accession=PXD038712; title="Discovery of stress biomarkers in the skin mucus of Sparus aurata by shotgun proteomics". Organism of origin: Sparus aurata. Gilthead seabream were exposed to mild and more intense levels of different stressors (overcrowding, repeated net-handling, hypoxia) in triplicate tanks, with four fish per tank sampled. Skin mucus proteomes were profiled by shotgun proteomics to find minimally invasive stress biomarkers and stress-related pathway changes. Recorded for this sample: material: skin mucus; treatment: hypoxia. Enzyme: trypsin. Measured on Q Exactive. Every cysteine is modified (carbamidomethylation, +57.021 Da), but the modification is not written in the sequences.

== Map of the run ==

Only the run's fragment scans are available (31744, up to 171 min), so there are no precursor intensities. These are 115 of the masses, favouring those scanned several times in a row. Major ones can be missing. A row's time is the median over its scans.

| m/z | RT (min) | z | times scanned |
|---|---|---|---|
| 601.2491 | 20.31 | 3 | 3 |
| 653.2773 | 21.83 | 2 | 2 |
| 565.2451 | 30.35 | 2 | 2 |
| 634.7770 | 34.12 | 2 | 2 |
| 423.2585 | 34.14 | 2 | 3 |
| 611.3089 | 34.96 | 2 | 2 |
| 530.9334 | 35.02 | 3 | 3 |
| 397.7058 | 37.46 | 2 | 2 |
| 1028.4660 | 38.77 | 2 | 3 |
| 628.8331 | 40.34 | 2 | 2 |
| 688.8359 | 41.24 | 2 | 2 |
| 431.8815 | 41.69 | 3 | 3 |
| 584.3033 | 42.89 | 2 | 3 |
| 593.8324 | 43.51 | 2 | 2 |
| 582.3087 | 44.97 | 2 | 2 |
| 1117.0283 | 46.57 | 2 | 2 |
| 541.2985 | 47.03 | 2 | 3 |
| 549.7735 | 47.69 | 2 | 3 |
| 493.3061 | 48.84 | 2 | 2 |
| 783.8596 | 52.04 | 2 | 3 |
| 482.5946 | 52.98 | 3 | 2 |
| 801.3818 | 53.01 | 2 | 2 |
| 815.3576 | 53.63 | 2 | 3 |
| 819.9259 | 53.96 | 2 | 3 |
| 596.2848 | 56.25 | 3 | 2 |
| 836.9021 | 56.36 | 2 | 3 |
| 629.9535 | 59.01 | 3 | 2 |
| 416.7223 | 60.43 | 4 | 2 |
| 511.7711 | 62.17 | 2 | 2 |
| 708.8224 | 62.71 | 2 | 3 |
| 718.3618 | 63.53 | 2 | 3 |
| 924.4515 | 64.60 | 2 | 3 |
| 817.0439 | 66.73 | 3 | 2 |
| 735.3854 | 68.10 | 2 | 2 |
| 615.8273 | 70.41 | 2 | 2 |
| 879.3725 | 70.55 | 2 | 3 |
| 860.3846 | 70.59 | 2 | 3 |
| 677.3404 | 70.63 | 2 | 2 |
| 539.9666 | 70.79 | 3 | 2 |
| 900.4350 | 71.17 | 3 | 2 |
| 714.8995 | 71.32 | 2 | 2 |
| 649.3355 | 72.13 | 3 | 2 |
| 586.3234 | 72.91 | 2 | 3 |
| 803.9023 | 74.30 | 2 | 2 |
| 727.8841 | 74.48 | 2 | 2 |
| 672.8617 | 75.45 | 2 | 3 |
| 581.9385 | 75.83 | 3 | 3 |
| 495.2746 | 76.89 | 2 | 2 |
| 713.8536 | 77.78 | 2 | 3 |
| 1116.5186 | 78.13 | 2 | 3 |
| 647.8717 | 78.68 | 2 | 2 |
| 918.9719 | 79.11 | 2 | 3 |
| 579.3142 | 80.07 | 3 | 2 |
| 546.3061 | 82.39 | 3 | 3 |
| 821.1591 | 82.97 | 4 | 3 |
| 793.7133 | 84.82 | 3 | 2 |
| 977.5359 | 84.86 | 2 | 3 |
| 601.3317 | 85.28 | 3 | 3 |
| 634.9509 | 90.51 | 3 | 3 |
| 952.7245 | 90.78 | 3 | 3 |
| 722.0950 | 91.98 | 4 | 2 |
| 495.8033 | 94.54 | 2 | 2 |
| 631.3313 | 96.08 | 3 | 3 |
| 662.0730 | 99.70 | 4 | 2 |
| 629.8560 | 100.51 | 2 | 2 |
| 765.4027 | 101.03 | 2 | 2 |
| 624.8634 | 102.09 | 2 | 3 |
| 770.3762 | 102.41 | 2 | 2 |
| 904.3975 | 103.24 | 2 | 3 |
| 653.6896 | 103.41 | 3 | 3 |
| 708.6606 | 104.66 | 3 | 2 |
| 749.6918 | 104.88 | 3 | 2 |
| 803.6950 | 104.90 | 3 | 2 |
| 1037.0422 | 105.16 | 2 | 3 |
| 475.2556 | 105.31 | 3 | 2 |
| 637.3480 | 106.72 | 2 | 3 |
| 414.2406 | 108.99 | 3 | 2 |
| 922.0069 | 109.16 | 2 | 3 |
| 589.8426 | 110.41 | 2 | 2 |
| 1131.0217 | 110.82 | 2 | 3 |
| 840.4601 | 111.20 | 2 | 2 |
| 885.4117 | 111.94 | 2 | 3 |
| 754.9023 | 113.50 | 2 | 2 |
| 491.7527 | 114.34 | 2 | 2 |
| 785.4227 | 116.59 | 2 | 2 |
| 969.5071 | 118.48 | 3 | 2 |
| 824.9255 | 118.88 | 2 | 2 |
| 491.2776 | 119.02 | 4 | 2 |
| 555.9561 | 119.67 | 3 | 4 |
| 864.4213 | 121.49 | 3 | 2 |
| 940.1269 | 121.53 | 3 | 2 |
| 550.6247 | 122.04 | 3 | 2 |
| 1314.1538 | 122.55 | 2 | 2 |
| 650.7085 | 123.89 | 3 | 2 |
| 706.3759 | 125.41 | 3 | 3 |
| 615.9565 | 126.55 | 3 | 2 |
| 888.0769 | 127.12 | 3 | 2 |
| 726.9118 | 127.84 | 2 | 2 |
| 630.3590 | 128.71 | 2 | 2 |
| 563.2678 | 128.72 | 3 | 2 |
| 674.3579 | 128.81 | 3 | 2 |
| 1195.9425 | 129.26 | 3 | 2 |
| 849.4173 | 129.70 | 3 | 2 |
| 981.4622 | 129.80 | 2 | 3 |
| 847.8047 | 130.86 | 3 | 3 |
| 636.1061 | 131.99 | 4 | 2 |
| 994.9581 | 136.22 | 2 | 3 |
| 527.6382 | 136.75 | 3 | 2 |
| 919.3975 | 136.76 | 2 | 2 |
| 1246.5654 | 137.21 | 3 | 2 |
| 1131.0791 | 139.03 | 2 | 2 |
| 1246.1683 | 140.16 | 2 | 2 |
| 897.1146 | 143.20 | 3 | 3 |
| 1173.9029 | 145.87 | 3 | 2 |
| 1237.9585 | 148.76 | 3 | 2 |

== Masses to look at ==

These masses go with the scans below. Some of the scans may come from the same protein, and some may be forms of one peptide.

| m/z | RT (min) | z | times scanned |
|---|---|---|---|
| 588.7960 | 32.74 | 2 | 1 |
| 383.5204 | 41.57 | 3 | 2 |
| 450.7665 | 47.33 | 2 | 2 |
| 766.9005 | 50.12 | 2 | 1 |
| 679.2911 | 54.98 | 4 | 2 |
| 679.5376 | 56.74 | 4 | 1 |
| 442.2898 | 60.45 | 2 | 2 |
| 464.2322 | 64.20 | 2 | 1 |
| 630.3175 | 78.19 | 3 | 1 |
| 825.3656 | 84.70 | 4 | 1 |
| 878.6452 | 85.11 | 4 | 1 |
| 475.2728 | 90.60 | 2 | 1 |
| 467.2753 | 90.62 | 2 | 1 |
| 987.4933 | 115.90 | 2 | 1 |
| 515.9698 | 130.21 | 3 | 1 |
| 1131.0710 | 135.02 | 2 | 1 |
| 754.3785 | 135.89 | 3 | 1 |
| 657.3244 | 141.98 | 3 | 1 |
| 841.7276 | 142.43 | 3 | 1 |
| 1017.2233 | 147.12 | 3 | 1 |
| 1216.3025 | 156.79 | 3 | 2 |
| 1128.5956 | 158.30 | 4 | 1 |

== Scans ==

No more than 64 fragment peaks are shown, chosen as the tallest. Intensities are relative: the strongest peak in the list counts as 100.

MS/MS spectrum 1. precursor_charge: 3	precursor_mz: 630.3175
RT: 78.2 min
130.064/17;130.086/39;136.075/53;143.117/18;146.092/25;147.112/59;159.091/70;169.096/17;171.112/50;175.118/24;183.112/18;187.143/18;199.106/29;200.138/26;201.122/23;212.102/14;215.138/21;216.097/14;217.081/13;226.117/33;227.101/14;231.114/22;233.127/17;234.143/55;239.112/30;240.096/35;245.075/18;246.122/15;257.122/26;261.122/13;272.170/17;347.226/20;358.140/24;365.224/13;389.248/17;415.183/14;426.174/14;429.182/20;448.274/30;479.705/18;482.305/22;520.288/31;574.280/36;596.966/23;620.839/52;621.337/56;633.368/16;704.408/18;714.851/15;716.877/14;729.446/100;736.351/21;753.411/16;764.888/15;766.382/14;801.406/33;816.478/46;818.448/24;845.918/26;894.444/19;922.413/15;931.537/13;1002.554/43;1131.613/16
Matches:
#1 TPYVCHAELNAIMNKK | 99%
Interpreted peaks:
| m/z | ion |
|---|---|
| 147.112 | y1 |
| 389.248 | y3 |
| 520.288 | y4 |
| 633.368 | y5 |
| 704.408 | y6 |
| 818.448 | y7 |
| 931.537 | y8 |
| 1131.613 | y10 |
| 714.851 | y12^2 |
| 845.918 | y14^2 |
| 894.444 | y15^2 |
| 199.106 | b2 |
| 415.183 | b7^2 |
| 479.705 | b8^2 |
| 130.086 | y1-17 |
| 171.112 | a2 |
| 136.075 | imm. Y |

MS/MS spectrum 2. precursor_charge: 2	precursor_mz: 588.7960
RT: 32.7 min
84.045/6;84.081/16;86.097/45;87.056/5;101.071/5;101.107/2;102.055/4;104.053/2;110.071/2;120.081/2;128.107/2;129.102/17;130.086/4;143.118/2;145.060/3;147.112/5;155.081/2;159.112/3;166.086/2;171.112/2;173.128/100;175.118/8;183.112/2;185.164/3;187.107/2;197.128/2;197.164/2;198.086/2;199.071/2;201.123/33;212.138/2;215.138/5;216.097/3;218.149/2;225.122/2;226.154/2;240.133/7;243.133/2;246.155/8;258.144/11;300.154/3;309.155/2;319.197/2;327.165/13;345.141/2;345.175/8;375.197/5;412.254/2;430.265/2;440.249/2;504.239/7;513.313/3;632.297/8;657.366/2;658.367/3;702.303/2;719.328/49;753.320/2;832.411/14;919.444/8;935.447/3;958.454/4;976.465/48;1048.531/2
Matches:
#1 SLGSISQEEAR | 99%
Interpreted peaks:
| m/z | ion |
|---|---|
| 175.118 | y1 |
| 246.155 | y2 |
| 375.197 | y3 |
| 504.239 | y4 |
| 632.297 | y5 |
| 719.328 | y6 |
| 832.411 | y7 |
| 919.444 | y8 |
| 976.465 | y9 |
| 201.123 | b2 |
| 258.144 | b3 |
| 345.175 | b4 |
| 702.303 | y6-17 |
| 958.454 | y9-18 |
| 183.112 | b2-18 |
| 240.133 | b3-18 |
| 327.165 | b4-18 |
| 440.249 | b5-18 |
| 173.128 | a2 |
| 143.118 | int(LG-28) |
| 145.060 | int(GS) |
| 171.112 | int(LG) |
| 198.086 | int(SQ-18) |
| 216.097 | int(SQ) |
| 345.141 | int(SQE) |
| 84.045 | imm. E-18 |
| 86.097 | imm. L/I |
| 101.071 | imm. Q |
| 102.055 | imm. E |

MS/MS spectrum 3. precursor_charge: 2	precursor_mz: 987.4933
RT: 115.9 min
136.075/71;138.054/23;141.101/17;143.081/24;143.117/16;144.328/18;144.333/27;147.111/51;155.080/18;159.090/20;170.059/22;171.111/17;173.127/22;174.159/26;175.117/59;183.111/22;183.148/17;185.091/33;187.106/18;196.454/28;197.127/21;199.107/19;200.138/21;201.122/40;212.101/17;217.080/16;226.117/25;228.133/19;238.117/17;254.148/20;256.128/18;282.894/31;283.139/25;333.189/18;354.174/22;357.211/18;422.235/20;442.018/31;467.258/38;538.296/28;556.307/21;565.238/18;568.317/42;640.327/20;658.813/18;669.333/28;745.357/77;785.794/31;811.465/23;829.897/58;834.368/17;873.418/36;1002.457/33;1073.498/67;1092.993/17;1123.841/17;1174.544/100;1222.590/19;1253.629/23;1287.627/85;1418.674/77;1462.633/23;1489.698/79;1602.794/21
Matches:
#1 AAAGTLAMLTAEQPELCAR | 99%
Interpreted peaks:
| m/z | ion |
|---|---|
| 175.117 | y1 |
| 745.357 | y6 |
| 873.418 | y7 |
| 1002.457 | y8 |
| 1073.498 | y9 |
| 1174.544 | y10 |
| 1287.627 | y11 |
| 1418.674 | y12 |
| 1489.698 | y13 |
| 1602.794 | y14 |
| 143.081 | b2 |
| 556.307 | b7 |
| 354.174 | b5-18 |
| 467.258 | b6-18 |
| 538.296 | b7-18 |
| 669.333 | b8-18 |
| 226.117 | int(QP) |

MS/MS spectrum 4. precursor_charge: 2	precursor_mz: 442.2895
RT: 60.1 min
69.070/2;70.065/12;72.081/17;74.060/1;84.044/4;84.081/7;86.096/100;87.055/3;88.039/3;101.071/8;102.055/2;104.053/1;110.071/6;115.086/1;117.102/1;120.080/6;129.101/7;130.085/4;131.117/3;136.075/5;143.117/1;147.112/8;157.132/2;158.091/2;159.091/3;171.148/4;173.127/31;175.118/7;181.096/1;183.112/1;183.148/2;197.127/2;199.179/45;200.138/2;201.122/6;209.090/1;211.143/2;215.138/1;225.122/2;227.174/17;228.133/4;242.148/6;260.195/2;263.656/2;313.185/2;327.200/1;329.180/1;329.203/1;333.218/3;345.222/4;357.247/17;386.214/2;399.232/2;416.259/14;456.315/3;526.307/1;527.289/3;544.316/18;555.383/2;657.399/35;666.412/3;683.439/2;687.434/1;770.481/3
Matches:
#1 LIIQAGIR | 99%
Interpreted peaks:
| m/z | ion |
|---|---|
| 175.118 | y1 |
| 345.222 | y3 |
| 416.259 | y4 |
| 544.316 | y5 |
| 657.399 | y6 |
| 329.203 | y6^2 |
| 770.481 | y7 |
| 227.174 | b2 |
| 158.091 | y1-17 |
| 399.232 | y4-17 |
| 527.289 | y5-17 |
| 199.179 | a2 |
| 242.148 | int(IQ) |
| 313.185 | int(IQA) |
| 84.044 | imm. Q-17 |
| 86.096 | imm. L/I |
| 101.071 | imm. Q |

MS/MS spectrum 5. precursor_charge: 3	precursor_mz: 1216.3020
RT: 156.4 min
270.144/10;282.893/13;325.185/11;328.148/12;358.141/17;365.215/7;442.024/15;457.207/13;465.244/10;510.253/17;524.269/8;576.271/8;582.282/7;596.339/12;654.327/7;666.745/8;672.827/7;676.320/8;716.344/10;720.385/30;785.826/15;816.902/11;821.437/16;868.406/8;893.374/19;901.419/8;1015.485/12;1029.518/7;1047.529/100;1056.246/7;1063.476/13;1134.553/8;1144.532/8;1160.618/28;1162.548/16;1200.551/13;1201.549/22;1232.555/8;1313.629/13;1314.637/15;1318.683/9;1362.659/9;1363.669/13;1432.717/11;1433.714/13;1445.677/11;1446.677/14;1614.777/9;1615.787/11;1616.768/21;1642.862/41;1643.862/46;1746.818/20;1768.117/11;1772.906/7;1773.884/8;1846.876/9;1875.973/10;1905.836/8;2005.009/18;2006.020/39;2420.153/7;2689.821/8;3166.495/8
Matches:
#1 FPDRDFDGLVSISLSLLEPINSALPETPIFTDK | 90%
Interpreted peaks:
| m/z | ion |
|---|---|
| 510.253 | y4 |
| 720.385 | y6 |
| 821.437 | y7 |
| 1047.529 | y9 |
| 524.269 | y9^2 |
| 1160.618 | y10 |
| 1318.683 | y12 |
| 1432.717 | y13 |
| 1642.862 | y15 |
| 893.374 | b7 |
| 1063.476 | b9 |
| 1162.548 | b10 |
| 1362.659 | b12 |
| 1875.973 | b17 |
| 2005.009 | b18 |
| 1029.518 | y9-18 |
| 1144.532 | b10-18 |
| 1232.555 | b11-17 |
| 672.827 | b12-18^2 |
| 716.344 | b13-18^2 |
| 816.902 | b15-17^2 |
| 1134.553 | a10 |
| 328.148 | int(PET) |
| 596.339 | int(PINSAL) |
| 1363.669 | b12+i |
| 1433.714 | y13+i |
| 1643.862 | y15+i |
| 2006.020 | b18+i |
Further peaks fit a co-eluting peptide: AGVPMEVMGLMLGEFVDDYTVR, 2+, precursor 1215.08. Ions: b4 325.185, y10 1200.551, y11 1313.629, y14 1614.777

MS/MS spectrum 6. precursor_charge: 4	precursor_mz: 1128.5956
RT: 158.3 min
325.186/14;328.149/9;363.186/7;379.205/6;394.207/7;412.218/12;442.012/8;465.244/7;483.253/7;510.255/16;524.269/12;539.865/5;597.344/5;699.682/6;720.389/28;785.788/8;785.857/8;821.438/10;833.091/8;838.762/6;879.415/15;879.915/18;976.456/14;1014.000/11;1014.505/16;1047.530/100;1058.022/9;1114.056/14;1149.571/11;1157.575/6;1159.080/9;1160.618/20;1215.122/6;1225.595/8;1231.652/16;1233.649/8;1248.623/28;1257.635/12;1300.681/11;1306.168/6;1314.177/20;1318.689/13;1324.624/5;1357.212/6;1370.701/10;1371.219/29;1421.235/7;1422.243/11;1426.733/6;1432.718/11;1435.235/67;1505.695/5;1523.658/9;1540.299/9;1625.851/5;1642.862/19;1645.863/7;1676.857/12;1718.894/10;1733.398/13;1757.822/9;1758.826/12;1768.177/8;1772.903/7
Against scan 5, the neutral mass is about 864.47 Da heavier. Shared peaks include that scan's y6, y7, y9, y9^2, y10, y12, y13 and y15. Shifted by that mass: scan 5's b7 to 1757.822 (b14 here).
Matches:
#1 FYVEGLRFPDRDFDGLVSISLSLLEPINSALPETPIFTDK | 90%
Interpreted peaks:
| m/z | ion |
|---|---|
| 363.186 | y3 |
| 510.255 | y4 |
| 720.389 | y6 |
| 821.438 | y7 |
| 1047.530 | y9 |
| 524.269 | y9^2 |
| 1160.618 | y10 |
| 1231.652 | y11 |
| 1318.689 | y12 |
| 1432.718 | y13 |
| 1642.862 | y15 |
| 1757.822 | b14 |
| 879.415 | b14^2 |
| 1014.000 | b17^2 |
| 1114.056 | b19^2 |
| 1157.575 | b20^2 |
| 1257.635 | b22^2 |
| 838.762 | b22^3 |
| 1314.177 | b23^2 |
| 1370.701 | b24^2 |
| 1435.235 | b25^2 |
| 1540.299 | b27^2 |
| 1300.681 | y12-18 |
| 1625.851 | y15-17 |
| 1248.623 | b22-18^2 |
| 1426.733 | b25-17^2 |
| 1772.903 | b32-17^2 |
| 325.186 | int(PIN) |
| 328.149 | int(PET) |
| 412.218 | int(PINS) |
| 483.253 | int(PINSA) |
| 879.915 | b14^2+i |
| 1014.505 | b17^2+i |
| 1758.826 | b14+i |

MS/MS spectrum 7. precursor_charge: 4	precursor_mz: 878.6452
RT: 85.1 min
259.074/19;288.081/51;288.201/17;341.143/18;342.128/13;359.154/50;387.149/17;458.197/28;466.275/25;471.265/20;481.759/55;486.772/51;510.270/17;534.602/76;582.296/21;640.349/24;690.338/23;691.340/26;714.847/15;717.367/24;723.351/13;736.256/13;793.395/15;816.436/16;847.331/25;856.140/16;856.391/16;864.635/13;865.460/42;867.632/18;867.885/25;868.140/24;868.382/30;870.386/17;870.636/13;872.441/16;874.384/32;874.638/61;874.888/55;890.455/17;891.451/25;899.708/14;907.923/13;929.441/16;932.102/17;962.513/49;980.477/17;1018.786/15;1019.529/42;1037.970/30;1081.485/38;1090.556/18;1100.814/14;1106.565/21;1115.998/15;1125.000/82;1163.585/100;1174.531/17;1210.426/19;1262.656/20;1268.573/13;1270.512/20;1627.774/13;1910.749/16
Matches:
#1 GREDCTQINSGNYWNDRPCTDRVPSVCVR | 90%
Interpreted peaks:
| m/z | ion |
|---|---|
| 717.367 | y6 |
| 816.436 | y7 |
| 486.772 | y8^2 |
| 723.351 | y12^2 |
| 534.602 | y13^3 |
| 1018.786 | y25^3 |
| 458.197 | b4 |
| 847.331 | b7 |
| 1910.749 | b16 |
| 1270.512 | b21^2 |
| 874.384 | precursor-17^4 |
| 874.638 | precursor-17^4+i |
| 874.888 | precursor-17^4+2i |

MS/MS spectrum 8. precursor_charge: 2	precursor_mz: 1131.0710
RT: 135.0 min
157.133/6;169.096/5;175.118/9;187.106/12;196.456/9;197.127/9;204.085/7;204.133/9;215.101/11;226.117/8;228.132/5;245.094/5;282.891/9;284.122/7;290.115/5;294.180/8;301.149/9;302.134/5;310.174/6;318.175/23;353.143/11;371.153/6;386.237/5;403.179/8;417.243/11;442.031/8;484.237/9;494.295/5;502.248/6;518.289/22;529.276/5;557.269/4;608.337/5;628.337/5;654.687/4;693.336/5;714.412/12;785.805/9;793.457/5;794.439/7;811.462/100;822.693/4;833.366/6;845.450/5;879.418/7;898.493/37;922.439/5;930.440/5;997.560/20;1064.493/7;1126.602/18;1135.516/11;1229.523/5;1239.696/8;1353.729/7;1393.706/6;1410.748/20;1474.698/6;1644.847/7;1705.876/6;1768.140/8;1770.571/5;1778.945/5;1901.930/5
Matches:
#1 DVSSLDSFGNLEVSPPVTVNGK | 99%
Interpreted peaks:
| m/z | ion |
|---|---|
| 204.133 | y2 |
| 318.175 | y3 |
| 417.243 | y4 |
| 518.289 | y5 |
| 714.412 | y7 |
| 811.462 | y8 |
| 898.493 | y9 |
| 997.560 | y10 |
| 1126.602 | y11 |
| 1239.696 | y12 |
| 1353.729 | y13 |
| 1410.748 | y14 |
| 1644.847 | y16 |
| 215.101 | b2 |
| 302.134 | b3 |
| 502.248 | b5 |
| 1135.516 | b11 |
| 301.149 | y3-17 |
| 793.457 | y8-18 |
| 794.439 | y8-17 |
| 284.122 | b3-18 |
| 371.153 | b4-18 |
| 484.237 | b5-18 |
| 833.366 | b8-18 |
| 187.106 | a2 |
| 197.127 | int(PV) |
| 228.132 | int(NL) |
| 294.180 | int(PPV) |
| 403.179 | int(SSLD) |
| 494.295 | int(PPVTV) |
| 608.337 | int(PPVTVN) |

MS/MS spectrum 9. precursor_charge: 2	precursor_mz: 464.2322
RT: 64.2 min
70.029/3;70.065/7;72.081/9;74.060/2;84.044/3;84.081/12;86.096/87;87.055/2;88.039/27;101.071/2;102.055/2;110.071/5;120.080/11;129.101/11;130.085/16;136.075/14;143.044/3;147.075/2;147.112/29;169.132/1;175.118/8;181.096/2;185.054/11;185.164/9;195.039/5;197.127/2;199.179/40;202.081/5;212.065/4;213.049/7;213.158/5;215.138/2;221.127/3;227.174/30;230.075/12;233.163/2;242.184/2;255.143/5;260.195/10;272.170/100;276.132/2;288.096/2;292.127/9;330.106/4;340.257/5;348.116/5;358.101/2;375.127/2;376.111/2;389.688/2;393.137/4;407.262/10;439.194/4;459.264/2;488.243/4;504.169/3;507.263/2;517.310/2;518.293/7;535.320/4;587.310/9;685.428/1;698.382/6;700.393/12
Matches:
#1 DNYQFLK | 99%
Interpreted peaks:
| m/z | ion |
|---|---|
| 147.112 | y1 |
| 260.195 | y2 |
| 407.262 | y3 |
| 535.320 | y4 |
| 698.382 | y5 |
| 230.075 | b2 |
| 393.137 | b3 |
| 129.101 | y1-18 |
| 130.085 | y1-17 |
| 242.184 | y2-18 |
| 517.310 | y4-18 |
| 518.293 | y4-17 |
| 212.065 | b2-18 |
| 213.049 | b2-17 |
| 375.127 | b3-18 |
| 376.111 | b3-17 |
| 504.169 | b4-17 |
| 88.039 | a1 |
| 202.081 | a2 |
| 276.132 | int(QF) |
| 292.127 | int(YQ) |
| 439.194 | int(YQF) |
| 84.044 | imm. Q-17 |
| 84.081 | imm. K-17 |
| 86.096 | imm. L/I |
| 87.055 | imm. N |
| 101.071 | imm. Q |
| 120.080 | imm. F |
| 136.075 | imm. Y |
Further peaks fit a co-eluting peptide: LLIVTDPR, 2+, precursor 463.79. Ions: y1 175.118, b2 227.174, y2 272.170, b3 340.257, y4 488.243, y5 587.310, y6 700.393

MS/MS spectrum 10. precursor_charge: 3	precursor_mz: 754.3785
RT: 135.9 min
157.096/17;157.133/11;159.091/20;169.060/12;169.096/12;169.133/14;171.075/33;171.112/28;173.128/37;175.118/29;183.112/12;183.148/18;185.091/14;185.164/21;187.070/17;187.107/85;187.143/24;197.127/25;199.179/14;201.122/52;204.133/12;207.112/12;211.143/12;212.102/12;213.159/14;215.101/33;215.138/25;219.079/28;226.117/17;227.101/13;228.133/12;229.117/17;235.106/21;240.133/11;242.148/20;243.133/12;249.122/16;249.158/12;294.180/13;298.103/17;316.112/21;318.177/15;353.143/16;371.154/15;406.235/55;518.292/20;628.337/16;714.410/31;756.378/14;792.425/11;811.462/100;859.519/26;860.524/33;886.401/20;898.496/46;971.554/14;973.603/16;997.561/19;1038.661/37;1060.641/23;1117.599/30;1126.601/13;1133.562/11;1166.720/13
The same neutral mass as scan 8, in a different charge state. Shared peaks include scan 8's y2, y3, y5, y7, y8, y9, y10 and y11.
Matches:
#1 DVSSLDSFGNLEVSPPVTVNGK | 90%
Interpreted peaks:
| m/z | ion |
|---|---|
| 204.133 | y2 |
| 318.177 | y3 |
| 518.292 | y5 |
| 714.410 | y7 |
| 811.462 | y8 |
| 406.235 | y8^2 |
| 898.496 | y9 |
| 997.561 | y10 |
| 1126.601 | y11 |
| 215.101 | b2 |
| 371.154 | b4-18 |
| 187.107 | a2 |
| 294.180 | int(PPV) |

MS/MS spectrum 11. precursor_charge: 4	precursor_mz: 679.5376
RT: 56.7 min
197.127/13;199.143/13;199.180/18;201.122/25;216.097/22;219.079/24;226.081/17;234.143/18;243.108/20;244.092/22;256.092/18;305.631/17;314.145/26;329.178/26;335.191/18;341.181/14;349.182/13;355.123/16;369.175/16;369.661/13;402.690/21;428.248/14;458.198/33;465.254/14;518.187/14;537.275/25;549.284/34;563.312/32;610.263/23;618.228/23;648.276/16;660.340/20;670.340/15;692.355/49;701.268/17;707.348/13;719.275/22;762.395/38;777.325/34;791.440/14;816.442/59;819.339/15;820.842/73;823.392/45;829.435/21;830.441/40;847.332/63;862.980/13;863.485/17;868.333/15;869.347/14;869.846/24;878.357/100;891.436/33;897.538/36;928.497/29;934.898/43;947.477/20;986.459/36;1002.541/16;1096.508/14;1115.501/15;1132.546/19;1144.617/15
Matches:
#1 GREDCTQIN[+0.9840]SGNYWNDRPCTDR | 90%
Interpreted peaks:
| m/z | ion |
|---|---|
| 648.276 | y5 |
| 402.690 | y6^2 |
| 777.325 | y12^2 |
| 820.842 | y13^2 |
| 878.357 | y14^2 |
| 934.898 | y15^2 |
| 458.198 | b4 |
| 618.228 | b5 |
| 719.275 | b6 |
| 847.332 | b7 |
| 869.347 | y14-18^2 |
| 869.846 | y14-17^2 |
| 701.268 | b6-18 |
| 819.339 | a7 |

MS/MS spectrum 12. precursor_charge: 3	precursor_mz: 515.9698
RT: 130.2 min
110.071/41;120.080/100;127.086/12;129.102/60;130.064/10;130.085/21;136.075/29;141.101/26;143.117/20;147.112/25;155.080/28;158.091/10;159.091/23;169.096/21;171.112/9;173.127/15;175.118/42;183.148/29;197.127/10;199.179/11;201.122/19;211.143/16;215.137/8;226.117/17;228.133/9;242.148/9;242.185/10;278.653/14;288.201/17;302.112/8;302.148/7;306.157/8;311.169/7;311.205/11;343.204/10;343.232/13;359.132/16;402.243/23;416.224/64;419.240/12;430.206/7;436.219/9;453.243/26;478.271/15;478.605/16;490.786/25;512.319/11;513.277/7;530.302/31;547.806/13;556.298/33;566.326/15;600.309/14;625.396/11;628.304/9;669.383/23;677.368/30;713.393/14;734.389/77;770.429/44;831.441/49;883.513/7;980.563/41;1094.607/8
Matches:
#1 LPAGINPLTLHIMR | 99%
Interpreted peaks:
| m/z | ion |
|---|---|
| 175.118 | y1 |
| 306.157 | y2 |
| 419.240 | y3 |
| 556.298 | y4 |
| 278.653 | y4^2 |
| 669.383 | y5 |
| 770.429 | y6 |
| 883.513 | y7 |
| 980.563 | y8 |
| 490.786 | y8^2 |
| 1094.607 | y9 |
| 547.806 | y9^2 |
| 478.271 | y13^3 |
| 211.143 | b2 |
| 566.326 | b6 |
| 158.091 | y1-17 |
| 183.148 | a2 |
| 226.117 | int(PAG) |
| 242.148 | int(AGI) |
| 453.243 | int(PAGIN) |
| 110.071 | imm. H |
| 478.605 | y13^3+i |
Further peaks fit a co-eluting peptide: LKWDGLPGFQNLR, 3+, precursor 515.28. Ions: b2 242.185, y2 288.201, y3 402.243, y4 530.302, b5 600.309, y5 677.368, b6 713.393, y6 734.389, y7 831.441

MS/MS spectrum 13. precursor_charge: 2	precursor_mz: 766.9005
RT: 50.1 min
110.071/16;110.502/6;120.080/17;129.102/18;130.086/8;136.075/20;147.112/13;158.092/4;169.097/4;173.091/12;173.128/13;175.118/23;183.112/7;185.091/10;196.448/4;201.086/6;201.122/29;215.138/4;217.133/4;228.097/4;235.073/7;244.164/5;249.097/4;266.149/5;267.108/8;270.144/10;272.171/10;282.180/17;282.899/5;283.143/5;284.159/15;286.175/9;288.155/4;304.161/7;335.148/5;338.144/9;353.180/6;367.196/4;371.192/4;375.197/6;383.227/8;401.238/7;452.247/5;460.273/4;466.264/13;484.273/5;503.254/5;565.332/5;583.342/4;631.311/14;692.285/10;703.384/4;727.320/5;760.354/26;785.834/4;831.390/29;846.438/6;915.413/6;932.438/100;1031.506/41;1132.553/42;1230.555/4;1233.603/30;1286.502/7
Matches:
#1 LSVTTVTAEQQAER | 99%
Interpreted peaks:
| m/z | ion |
|---|---|
| 175.118 | y1 |
| 304.161 | y2 |
| 375.197 | y3 |
| 503.254 | y4 |
| 631.311 | y5 |
| 760.354 | y6 |
| 831.390 | y7 |
| 932.438 | y8 |
| 1031.506 | y9 |
| 1132.553 | y10 |
| 1233.603 | y11 |
| 201.122 | b2 |
| 401.238 | b4 |
| 158.092 | y1-17 |
| 915.413 | y8-17 |
| 183.112 | b2-18 |
| 282.180 | b3-18 |
| 383.227 | b4-18 |
| 484.273 | b5-18 |
| 583.342 | b6-18 |
| 173.128 | a2 |
| 173.091 | int(TA) |
| 201.086 | int(AE) |
| 270.144 | int(SVT-18) |
| 288.155 | int(SVT) |

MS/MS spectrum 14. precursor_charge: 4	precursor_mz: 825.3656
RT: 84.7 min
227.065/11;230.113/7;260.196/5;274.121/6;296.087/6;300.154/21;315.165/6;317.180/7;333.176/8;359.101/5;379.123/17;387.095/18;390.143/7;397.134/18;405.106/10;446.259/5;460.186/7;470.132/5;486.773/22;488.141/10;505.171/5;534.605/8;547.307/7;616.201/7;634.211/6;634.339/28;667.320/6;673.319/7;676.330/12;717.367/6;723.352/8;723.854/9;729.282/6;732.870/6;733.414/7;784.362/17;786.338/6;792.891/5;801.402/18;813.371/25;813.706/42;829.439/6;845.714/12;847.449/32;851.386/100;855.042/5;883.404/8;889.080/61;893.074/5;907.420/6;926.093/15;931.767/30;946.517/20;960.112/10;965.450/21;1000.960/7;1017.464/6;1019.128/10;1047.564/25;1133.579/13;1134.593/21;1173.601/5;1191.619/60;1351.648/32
Relative to scan 7, this peptide measures about 213.12 Da lighter. Shared peaks include scan 7's y6, y8^2, y12^2 and y13^3. Moved by the same mass: that scan's b7 to 634.211 (b5 here).
Matches:
#1 EDCTQINSGNYWNDRPCTDRVPSVCVR | 90%
Interpreted peaks:
| m/z | ion |
|---|---|
| 717.367 | y6 |
| 486.773 | y8^2 |
| 723.352 | y12^2 |
| 801.402 | y13^2 |
| 534.605 | y13^3 |
| 784.362 | y19^3 |
| 813.371 | y20^3 |
| 851.386 | y21^3 |
| 889.080 | y22^3 |
| 931.767 | y23^3 |
| 965.450 | y24^3 |
| 405.106 | b3 |
| 634.211 | b5 |
| 792.891 | y13-17^2 |
| 907.420 | y15-17^2 |
| 227.065 | b2-18 |
| 387.095 | b3-18 |
| 488.141 | b4-18 |
| 616.201 | b5-18 |
| 729.282 | b6-18 |
| 230.113 | int(TQ) |
| 315.165 | int(INS) |
| 390.143 | int(CTQ) |
| 505.171 | int(DCTQ) |
| 723.854 | y12^2+i |
| 813.706 | y20^3+i |

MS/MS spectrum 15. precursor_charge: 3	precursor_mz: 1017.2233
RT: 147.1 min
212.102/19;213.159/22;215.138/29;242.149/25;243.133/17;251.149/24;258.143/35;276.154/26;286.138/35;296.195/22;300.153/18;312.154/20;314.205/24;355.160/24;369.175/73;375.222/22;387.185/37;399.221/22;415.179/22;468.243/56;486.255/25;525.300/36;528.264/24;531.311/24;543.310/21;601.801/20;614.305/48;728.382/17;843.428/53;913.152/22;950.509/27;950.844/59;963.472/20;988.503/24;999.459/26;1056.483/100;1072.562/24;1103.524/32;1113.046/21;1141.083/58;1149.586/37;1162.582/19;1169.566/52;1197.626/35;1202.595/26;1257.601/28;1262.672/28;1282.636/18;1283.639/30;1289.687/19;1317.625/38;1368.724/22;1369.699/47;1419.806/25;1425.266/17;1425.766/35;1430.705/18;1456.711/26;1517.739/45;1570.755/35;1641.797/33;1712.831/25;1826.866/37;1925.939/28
Matches:
#1 TVLGTAILHLTAVEISLDVDADRDGVVEK | 99%
Interpreted peaks:
| m/z | ion |
|---|---|
| 276.154 | y2 |
| 375.222 | y3 |
| 531.311 | y5 |
| 988.503 | y9 |
| 1103.524 | y10 |
| 1202.595 | y11 |
| 601.801 | y11^2 |
| 1317.625 | y12 |
| 1430.705 | y13 |
| 1517.739 | y14 |
| 1072.562 | y20^2 |
| 1141.083 | y21^2 |
| 1197.626 | y22^2 |
| 1289.687 | y24^2 |
| 1368.724 | y26^2 |
| 1425.266 | y27^2 |
| 950.509 | y27^3 |
| 314.205 | b3 |
| 543.310 | b6 |
| 1419.806 | b14 |
| 258.143 | y2-18 |
| 296.195 | b3-18 |
| 525.300 | b6-18 |
| 300.153 | int(AVE) |
| 950.844 | y27^3+i |
| 1425.766 | y27^2+i |
Further peaks fit a co-eluting peptide: GDITVLEVDAIVNAANSSLLGGGGVDGCIHK, 3+, precursor 1017.85. Ions: b3 286.138, b4 387.185, b5 486.255, y5 614.305, b7 728.382, y10 999.459, y11 1056.483, y12 1169.566, y15 1456.711, y16 1570.755, y17 1641.797, y18 1712.831, y19 1826.866, y20 1925.939

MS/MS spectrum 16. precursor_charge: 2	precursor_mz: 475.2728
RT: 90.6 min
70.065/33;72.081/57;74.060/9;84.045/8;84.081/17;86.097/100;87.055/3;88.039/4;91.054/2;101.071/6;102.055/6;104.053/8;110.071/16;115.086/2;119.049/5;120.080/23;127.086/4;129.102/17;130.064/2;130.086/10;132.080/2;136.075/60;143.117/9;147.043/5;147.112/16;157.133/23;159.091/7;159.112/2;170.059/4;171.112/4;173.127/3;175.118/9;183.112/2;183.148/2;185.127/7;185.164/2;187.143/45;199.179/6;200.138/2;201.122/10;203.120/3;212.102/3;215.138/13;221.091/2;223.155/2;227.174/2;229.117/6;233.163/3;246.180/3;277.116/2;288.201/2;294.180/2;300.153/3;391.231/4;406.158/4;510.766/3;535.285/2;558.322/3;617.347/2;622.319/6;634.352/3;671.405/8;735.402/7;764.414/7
Matches:
#1 TLLSM[+15.9949]AGIK | 99%
Interpreted peaks:
| m/z | ion |
|---|---|
| 147.112 | y1 |
| 535.285 | y5 |
| 622.319 | y6 |
| 735.402 | y7 |
| 215.138 | b2 |
| 129.102 | y1-18 |
| 130.086 | y1-17 |
| 558.322 | y6-64 |
| 671.405 | y7-64 |
| 74.060 | a1 |
| 187.143 | a2 |
| 84.081 | imm. K-17 |
| 86.097 | imm. L/I |
| 104.053 | imm. M |

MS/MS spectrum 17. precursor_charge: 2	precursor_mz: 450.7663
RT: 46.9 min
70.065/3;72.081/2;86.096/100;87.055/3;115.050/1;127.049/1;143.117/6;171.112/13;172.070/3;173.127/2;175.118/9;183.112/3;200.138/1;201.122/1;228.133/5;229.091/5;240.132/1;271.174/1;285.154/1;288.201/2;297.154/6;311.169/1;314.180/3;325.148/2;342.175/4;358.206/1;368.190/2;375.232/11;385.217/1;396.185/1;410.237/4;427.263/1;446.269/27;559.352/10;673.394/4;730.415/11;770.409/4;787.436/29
Matches:
#1 LGGNLASIR | 99%
Interpreted peaks:
| m/z | ion |
|---|---|
| 175.118 | y1 |
| 288.201 | y2 |
| 375.232 | y3 |
| 446.269 | y4 |
| 559.352 | y5 |
| 673.394 | y6 |
| 730.415 | y7 |
| 787.436 | y8 |
| 171.112 | b2 |
| 228.133 | b3 |
| 342.175 | b4 |
| 271.174 | y2-17 |
| 358.206 | y3-17 |
| 770.409 | y8-17 |
| 385.217 | y8-18^2 |
| 325.148 | b4-17 |
| 143.117 | a2 |
| 200.138 | a3 |
| 314.180 | a4 |
| 115.050 | int(GG) |
| 172.070 | int(GN) |
| 173.127 | int(SI-28) |
| 183.112 | int(SI-18) |
| 201.122 | int(SI) |
| 229.091 | int(GGN) |
| 285.154 | int(GNL) |
| 86.096 | imm. L/I |
| 87.055 | imm. N |

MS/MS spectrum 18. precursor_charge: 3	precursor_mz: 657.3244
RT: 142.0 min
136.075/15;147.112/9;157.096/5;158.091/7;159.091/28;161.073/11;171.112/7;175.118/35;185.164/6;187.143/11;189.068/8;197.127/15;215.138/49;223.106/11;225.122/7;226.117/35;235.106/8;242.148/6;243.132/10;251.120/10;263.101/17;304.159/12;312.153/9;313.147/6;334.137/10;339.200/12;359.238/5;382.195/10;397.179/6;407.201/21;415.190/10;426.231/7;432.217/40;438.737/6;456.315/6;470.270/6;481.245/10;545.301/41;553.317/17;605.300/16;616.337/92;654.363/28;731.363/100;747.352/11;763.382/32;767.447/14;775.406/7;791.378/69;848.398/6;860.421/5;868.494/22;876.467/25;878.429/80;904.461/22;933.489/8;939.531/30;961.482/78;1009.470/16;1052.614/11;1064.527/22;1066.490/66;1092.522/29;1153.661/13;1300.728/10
Matches:
#1 SYRPTWIGMFDAIQER | 99%
Interpreted peaks:
| m/z | ion |
|---|---|
| 175.118 | y1 |
| 304.159 | y2 |
| 432.217 | y3 |
| 545.301 | y4 |
| 616.337 | y5 |
| 731.363 | y6 |
| 878.429 | y7 |
| 1009.470 | y8 |
| 1066.490 | y9 |
| 860.421 | y14^2 |
| 407.201 | b3 |
| 605.300 | b5 |
| 791.378 | b6 |
| 904.461 | b7 |
| 961.482 | b8 |
| 481.245 | b8^2 |
| 1092.522 | b9 |
| 158.091 | y1-17 |
| 415.190 | y3-17 |
| 223.106 | a2 |
| 763.382 | a6 |
| 876.467 | a7 |
| 933.489 | a8 |
| 1064.527 | a9 |
| 161.073 | int(GM-28) |
| 171.112 | int(IG) |
| 189.068 | int(GM) |
| 235.106 | int(FD-28) |
| 242.148 | int(IQ) |
| 263.101 | int(FD) |
| 334.137 | int(FDA) |
| 136.075 | imm. Y |
| 159.091 | imm. W |
Further peaks fit a co-eluting peptide: EISPQLFTIATLTGHAIR, 3+, precursor 656.70. Ions: b2 243.132, y3 359.238, y5 553.317, y6 654.363, y7 767.447, y8 868.494, y9 939.531, y10 1052.614, y11 1153.661, y12 1300.728

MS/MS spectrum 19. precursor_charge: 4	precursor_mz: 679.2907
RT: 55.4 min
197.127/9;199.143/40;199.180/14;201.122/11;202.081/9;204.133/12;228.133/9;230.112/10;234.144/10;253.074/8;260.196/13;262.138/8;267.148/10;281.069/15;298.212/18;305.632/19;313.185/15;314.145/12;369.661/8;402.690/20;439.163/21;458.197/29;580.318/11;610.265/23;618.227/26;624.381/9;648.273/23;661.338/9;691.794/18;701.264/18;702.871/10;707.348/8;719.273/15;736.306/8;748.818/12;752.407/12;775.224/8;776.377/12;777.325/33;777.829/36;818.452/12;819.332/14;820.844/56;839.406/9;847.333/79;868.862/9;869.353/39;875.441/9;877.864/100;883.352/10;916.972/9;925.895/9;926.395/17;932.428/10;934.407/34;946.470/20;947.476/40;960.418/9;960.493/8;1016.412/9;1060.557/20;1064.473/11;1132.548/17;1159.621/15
Compared with scan 11, the neutral mass is about 0.99 Da lighter. Recurring here: scan 11's b4, b5, b6, b7, y5, y6^2, y12^2 and y13^2. Moved by the same mass, divided by the ion's charge: scan 11's y14^2 to 877.864, y15^2 to 934.407.
Matches:
#1 GREDCTQINSGNYWNDRPCTDR | 99%
Interpreted peaks:
| m/z | ion |
|---|---|
| 648.273 | y5 |
| 402.690 | y6^2 |
| 610.265 | y9^2 |
| 691.794 | y10^2 |
| 748.818 | y11^2 |
| 777.325 | y12^2 |
| 820.844 | y13^2 |
| 877.864 | y14^2 |
| 934.407 | y15^2 |
| 458.197 | b4 |
| 618.227 | b5 |
| 719.273 | b6 |
| 847.333 | b7 |
| 960.418 | b8 |
| 1016.412 | y8-17 |
| 868.862 | y14-18^2 |
| 869.353 | y14-17^2 |
| 925.895 | y15-17^2 |
| 701.264 | b6-18 |
| 819.332 | a7 |
| 202.081 | int(NS) |
| 228.133 | int(IN) |
| 230.112 | int(TQ) |
| 777.829 | y12^2+i |
| 926.395 | y15-17^2+i |

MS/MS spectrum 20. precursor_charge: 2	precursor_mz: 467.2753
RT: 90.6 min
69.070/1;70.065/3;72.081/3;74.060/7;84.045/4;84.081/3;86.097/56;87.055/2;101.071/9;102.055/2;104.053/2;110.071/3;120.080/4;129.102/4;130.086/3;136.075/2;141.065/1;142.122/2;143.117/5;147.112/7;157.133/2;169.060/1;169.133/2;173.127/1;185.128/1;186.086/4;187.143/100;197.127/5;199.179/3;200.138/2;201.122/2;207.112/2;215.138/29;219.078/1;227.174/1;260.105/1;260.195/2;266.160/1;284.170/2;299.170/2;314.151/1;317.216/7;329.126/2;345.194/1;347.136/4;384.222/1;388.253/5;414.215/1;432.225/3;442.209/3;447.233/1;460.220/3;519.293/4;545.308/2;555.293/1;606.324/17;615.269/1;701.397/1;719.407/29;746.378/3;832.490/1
Compared with scan 16, this peptide measures about 16.00 Da lighter. Recurring here: scan 16's b2 and y1. Shifted by that mass: scan 16's y5 to 519.293, y6 to 606.324, y7 to 719.407.
Matches:
#1 TLLSMAGIK | 99%
Interpreted peaks:
| m/z | ion |
|---|---|
| 147.112 | y1 |
| 260.195 | y2 |
| 317.216 | y3 |
| 388.253 | y4 |
| 519.293 | y5 |
| 606.324 | y6 |
| 719.407 | y7 |
| 832.490 | y8 |
| 215.138 | b2 |
| 129.102 | y1-18 |
| 130.086 | y1-17 |
| 701.397 | y7-18 |
| 197.127 | b2-18 |
| 74.060 | a1 |
| 187.143 | a2 |
| 173.127 | int(LS-28) |
| 199.179 | int(LL-28) |
| 201.122 | int(LS) |
| 219.078 | int(SM) |
| 227.174 | int(LL) |
| 260.105 | int(MAG) |
| 347.136 | int(SMAG) |
| 84.081 | imm. K-17 |
| 86.097 | imm. L/I |
| 104.053 | imm. M |

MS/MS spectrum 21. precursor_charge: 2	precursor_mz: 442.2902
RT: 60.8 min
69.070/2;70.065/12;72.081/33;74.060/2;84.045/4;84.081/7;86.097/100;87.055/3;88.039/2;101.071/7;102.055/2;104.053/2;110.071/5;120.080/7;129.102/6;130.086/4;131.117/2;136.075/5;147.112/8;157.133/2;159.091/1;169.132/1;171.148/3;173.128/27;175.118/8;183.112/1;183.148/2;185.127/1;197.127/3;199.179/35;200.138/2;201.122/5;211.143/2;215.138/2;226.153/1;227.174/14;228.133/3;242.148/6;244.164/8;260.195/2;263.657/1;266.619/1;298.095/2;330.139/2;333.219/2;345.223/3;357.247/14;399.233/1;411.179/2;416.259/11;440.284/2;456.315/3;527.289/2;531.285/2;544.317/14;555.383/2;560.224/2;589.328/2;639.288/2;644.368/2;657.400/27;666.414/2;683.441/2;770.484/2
Same precursor as scan 4. Recurring here: that scan's b2, y1, y3, y4, y5, y6 and y7.
Matches:
#1 LIIQAGIR | 99%
Interpreted peaks:
| m/z | ion |
|---|---|
| 175.118 | y1 |
| 345.223 | y3 |
| 416.259 | y4 |
| 544.317 | y5 |
| 657.400 | y6 |
| 770.484 | y7 |
| 227.174 | b2 |
| 399.233 | y4-17 |
| 527.289 | y5-17 |
| 199.179 | a2 |
| 242.148 | int(IQ) |
| 84.045 | imm. Q-17 |
| 86.097 | imm. L/I |
| 101.071 | imm. Q |

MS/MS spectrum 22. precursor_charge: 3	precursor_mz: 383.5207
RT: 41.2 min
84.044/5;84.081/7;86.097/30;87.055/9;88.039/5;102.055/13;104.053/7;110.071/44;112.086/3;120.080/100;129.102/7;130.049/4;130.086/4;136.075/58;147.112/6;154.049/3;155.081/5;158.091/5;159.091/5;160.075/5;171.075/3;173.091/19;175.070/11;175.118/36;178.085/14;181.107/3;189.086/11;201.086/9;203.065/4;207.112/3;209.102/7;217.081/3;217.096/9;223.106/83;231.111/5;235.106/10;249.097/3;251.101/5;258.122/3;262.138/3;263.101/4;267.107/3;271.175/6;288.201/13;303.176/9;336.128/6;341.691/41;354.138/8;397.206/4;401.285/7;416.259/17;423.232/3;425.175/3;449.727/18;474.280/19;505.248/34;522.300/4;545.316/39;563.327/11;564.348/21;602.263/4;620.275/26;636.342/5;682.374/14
Matches:
#1 SYSEHAWIR | 99%
Interpreted peaks:
| m/z | ion |
|---|---|
| 175.118 | y1 |
| 288.201 | y2 |
| 474.280 | y3 |
| 545.316 | y4 |
| 682.374 | y5 |
| 341.691 | y5^2 |
| 449.727 | y7^2 |
| 251.101 | b2 |
| 158.091 | y1-17 |
| 271.175 | y2-17 |
| 397.206 | y6-18^2 |
| 223.106 | a2 |
| 181.107 | int(HA-28) |
| 189.086 | int(SE-28) |
| 209.102 | int(HA) |
| 217.081 | int(SE) |
| 249.097 | int(EH-18) |
| 258.122 | int(AW) |
| 267.107 | int(EH) |
| 336.128 | int(SEH-18) |
| 354.138 | int(SEH) |
| 425.175 | int(SEHA) |
| 84.044 | imm. E-18 |
| 86.097 | imm. L/I |
| 102.055 | imm. E |
| 110.071 | imm. H |
| 112.086 | imm. R-17 |
| 136.075 | imm. Y |
| 159.091 | imm. W |

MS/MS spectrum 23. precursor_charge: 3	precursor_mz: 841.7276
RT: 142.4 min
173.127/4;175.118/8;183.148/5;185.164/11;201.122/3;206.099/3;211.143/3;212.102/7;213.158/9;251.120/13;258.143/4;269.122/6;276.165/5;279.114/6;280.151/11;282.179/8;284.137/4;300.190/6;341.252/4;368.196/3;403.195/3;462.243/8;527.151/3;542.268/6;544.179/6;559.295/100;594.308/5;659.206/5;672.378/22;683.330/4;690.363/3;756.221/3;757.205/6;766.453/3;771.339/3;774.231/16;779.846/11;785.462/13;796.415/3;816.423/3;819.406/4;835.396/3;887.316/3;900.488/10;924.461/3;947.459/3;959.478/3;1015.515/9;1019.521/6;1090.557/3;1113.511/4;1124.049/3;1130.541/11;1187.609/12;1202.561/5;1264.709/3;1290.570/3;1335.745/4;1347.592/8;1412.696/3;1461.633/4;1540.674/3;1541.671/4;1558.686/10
Matches:
#1 IVSIGYNSMPNGCDDDLLPWTR | 99%
Interpreted peaks:
| m/z | ion |
|---|---|
| 175.118 | y1 |
| 276.165 | y2 |
| 462.243 | y3 |
| 559.295 | y4 |
| 280.151 | y4^2 |
| 672.378 | y5 |
| 785.462 | y6 |
| 900.488 | y7 |
| 1015.515 | y8 |
| 1130.541 | y9 |
| 1290.570 | y10 |
| 1347.592 | y11 |
| 1461.633 | y12 |
| 1558.686 | y13 |
| 779.846 | y13^2 |
| 213.158 | b2 |
| 300.190 | b3 |
| 542.268 | y4-17 |
| 1113.511 | y9-17 |
| 1540.674 | y13-18 |
| 1541.671 | y13-17 |
| 771.339 | y13-17^2 |
| 282.179 | b3-18 |
| 816.423 | b8-18 |
| 947.459 | b9-18 |
| 185.164 | a2 |
| 173.127 | int(SI-28) |
| 183.148 | int(LP-28) |
| 201.122 | int(SI) |
| 211.143 | int(LP) |
| 212.102 | int(PN) |
| 258.143 | int(SIG) |
| 269.122 | int(PNG) |
| 284.137 | int(PW) |
| 544.179 | int(PNGCD) |
| 659.206 | int(PNGCDD) |
Further peaks fit a co-eluting peptide: MFLGDNAHLNPINEYLSASYQK, 3+, precursor 842.41. Ions: b2 279.114, y6 683.330, y7 796.415, y8 959.478, y10 1202.561, y12 1412.696

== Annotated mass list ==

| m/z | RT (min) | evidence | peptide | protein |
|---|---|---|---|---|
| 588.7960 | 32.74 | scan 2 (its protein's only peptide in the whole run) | SLGSISQEEAR | ECI2 (rests on one peptide) |
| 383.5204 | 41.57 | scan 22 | SYSEHAWIR | Galactose-specific lectin nattectin-like (A0A671U3V0) |
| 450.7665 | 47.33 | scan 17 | LGGNLASIR | Galactose-specific lectin nattectin-like (A0A671U3V0) |
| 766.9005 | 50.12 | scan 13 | LSVTTVTAEQQAER | znf839 |
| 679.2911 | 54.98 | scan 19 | GREDCTQINSGNYWNDRPCTDR | Galactose-specific lectin nattectin-like (A0A671U3V0) |
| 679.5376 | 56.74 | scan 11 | GREDCTQIN[+0.9840]SGNYWNDRPCTDR | Galactose-specific lectin nattectin-like (A0A671U3V0) |
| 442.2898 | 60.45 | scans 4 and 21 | LIIQAGIR | Deoxycytidylate deaminase (A0A671VX37) |
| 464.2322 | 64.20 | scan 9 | DNYQFLK | PADI1 |
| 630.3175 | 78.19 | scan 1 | TPYVCHAELNAIMNKK | Deoxycytidylate deaminase (A0A671VX37) |
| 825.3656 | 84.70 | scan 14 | EDCTQINSGNYWNDRPCTDRVPSVCVR | Galactose-specific lectin nattectin-like (A0A671U3V0) |
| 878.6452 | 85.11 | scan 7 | GREDCTQINSGNYWNDRPCTDRVPSVCVR | Galactose-specific lectin nattectin-like (A0A671U3V0) |
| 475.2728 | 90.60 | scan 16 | TLLSM[+15.9949]AGIK | Deoxycytidylate deaminase (A0A671VX37) |
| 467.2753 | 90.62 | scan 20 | TLLSMAGIK | Deoxycytidylate deaminase (A0A671VX37) |
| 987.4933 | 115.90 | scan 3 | AAAGTLAMLTAEQPELCAR | UNC45A |
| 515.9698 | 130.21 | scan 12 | LPAGINPLTLHIMR | WDR44 |
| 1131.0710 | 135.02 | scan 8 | DVSSLDSFGNLEVSPPVTVNGK | PADI1 |
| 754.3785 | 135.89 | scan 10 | DVSSLDSFGNLEVSPPVTVNGK | PADI1 |
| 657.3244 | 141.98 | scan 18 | SYRPTWIGMFDAIQER | a variant or close relative of Galactose-specific lectin nattectin-like (A0A671U3V0) |
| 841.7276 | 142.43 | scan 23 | IVSIGYNSMPNGCDDDLLPWTR | Deoxycytidylate deaminase (A0A671VX37) |
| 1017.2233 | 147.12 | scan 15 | TVLGTAILHLTAVEISLDVDADRDGVVEK | PADI1 |
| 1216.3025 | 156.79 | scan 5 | FPDRDFDGLVSISLSLLEPINSALPETPIFTDK | PADI1 |
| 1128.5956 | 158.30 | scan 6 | FYVEGLRFPDRDFDGLVSISLSLLEPINSALPETPIFTDK | PADI1 |

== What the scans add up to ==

- Scans 1, 4, 16, 20, 21 and 23: 4 peptides of Deoxycytidylate deaminase (A0A671VX37). These scans cover residues 49-70, 82-97, 119-126 and 146-154 of its 187 residues.
- Scans 5, 6, 8, 9, 10 and 15: 5 peptides of protein-arginine deiminase (PADI1, A0A671YIK1). These scans cover residues 120-148, 277-316, 343-349 and 428-449 of its 696 residues.
- Scans 7, 11, 14, 17, 18, 19 and 22: 6 peptides of Galactose-specific lectin nattectin-like (LOC115584950, A0A671U3V0) or of its close relatives.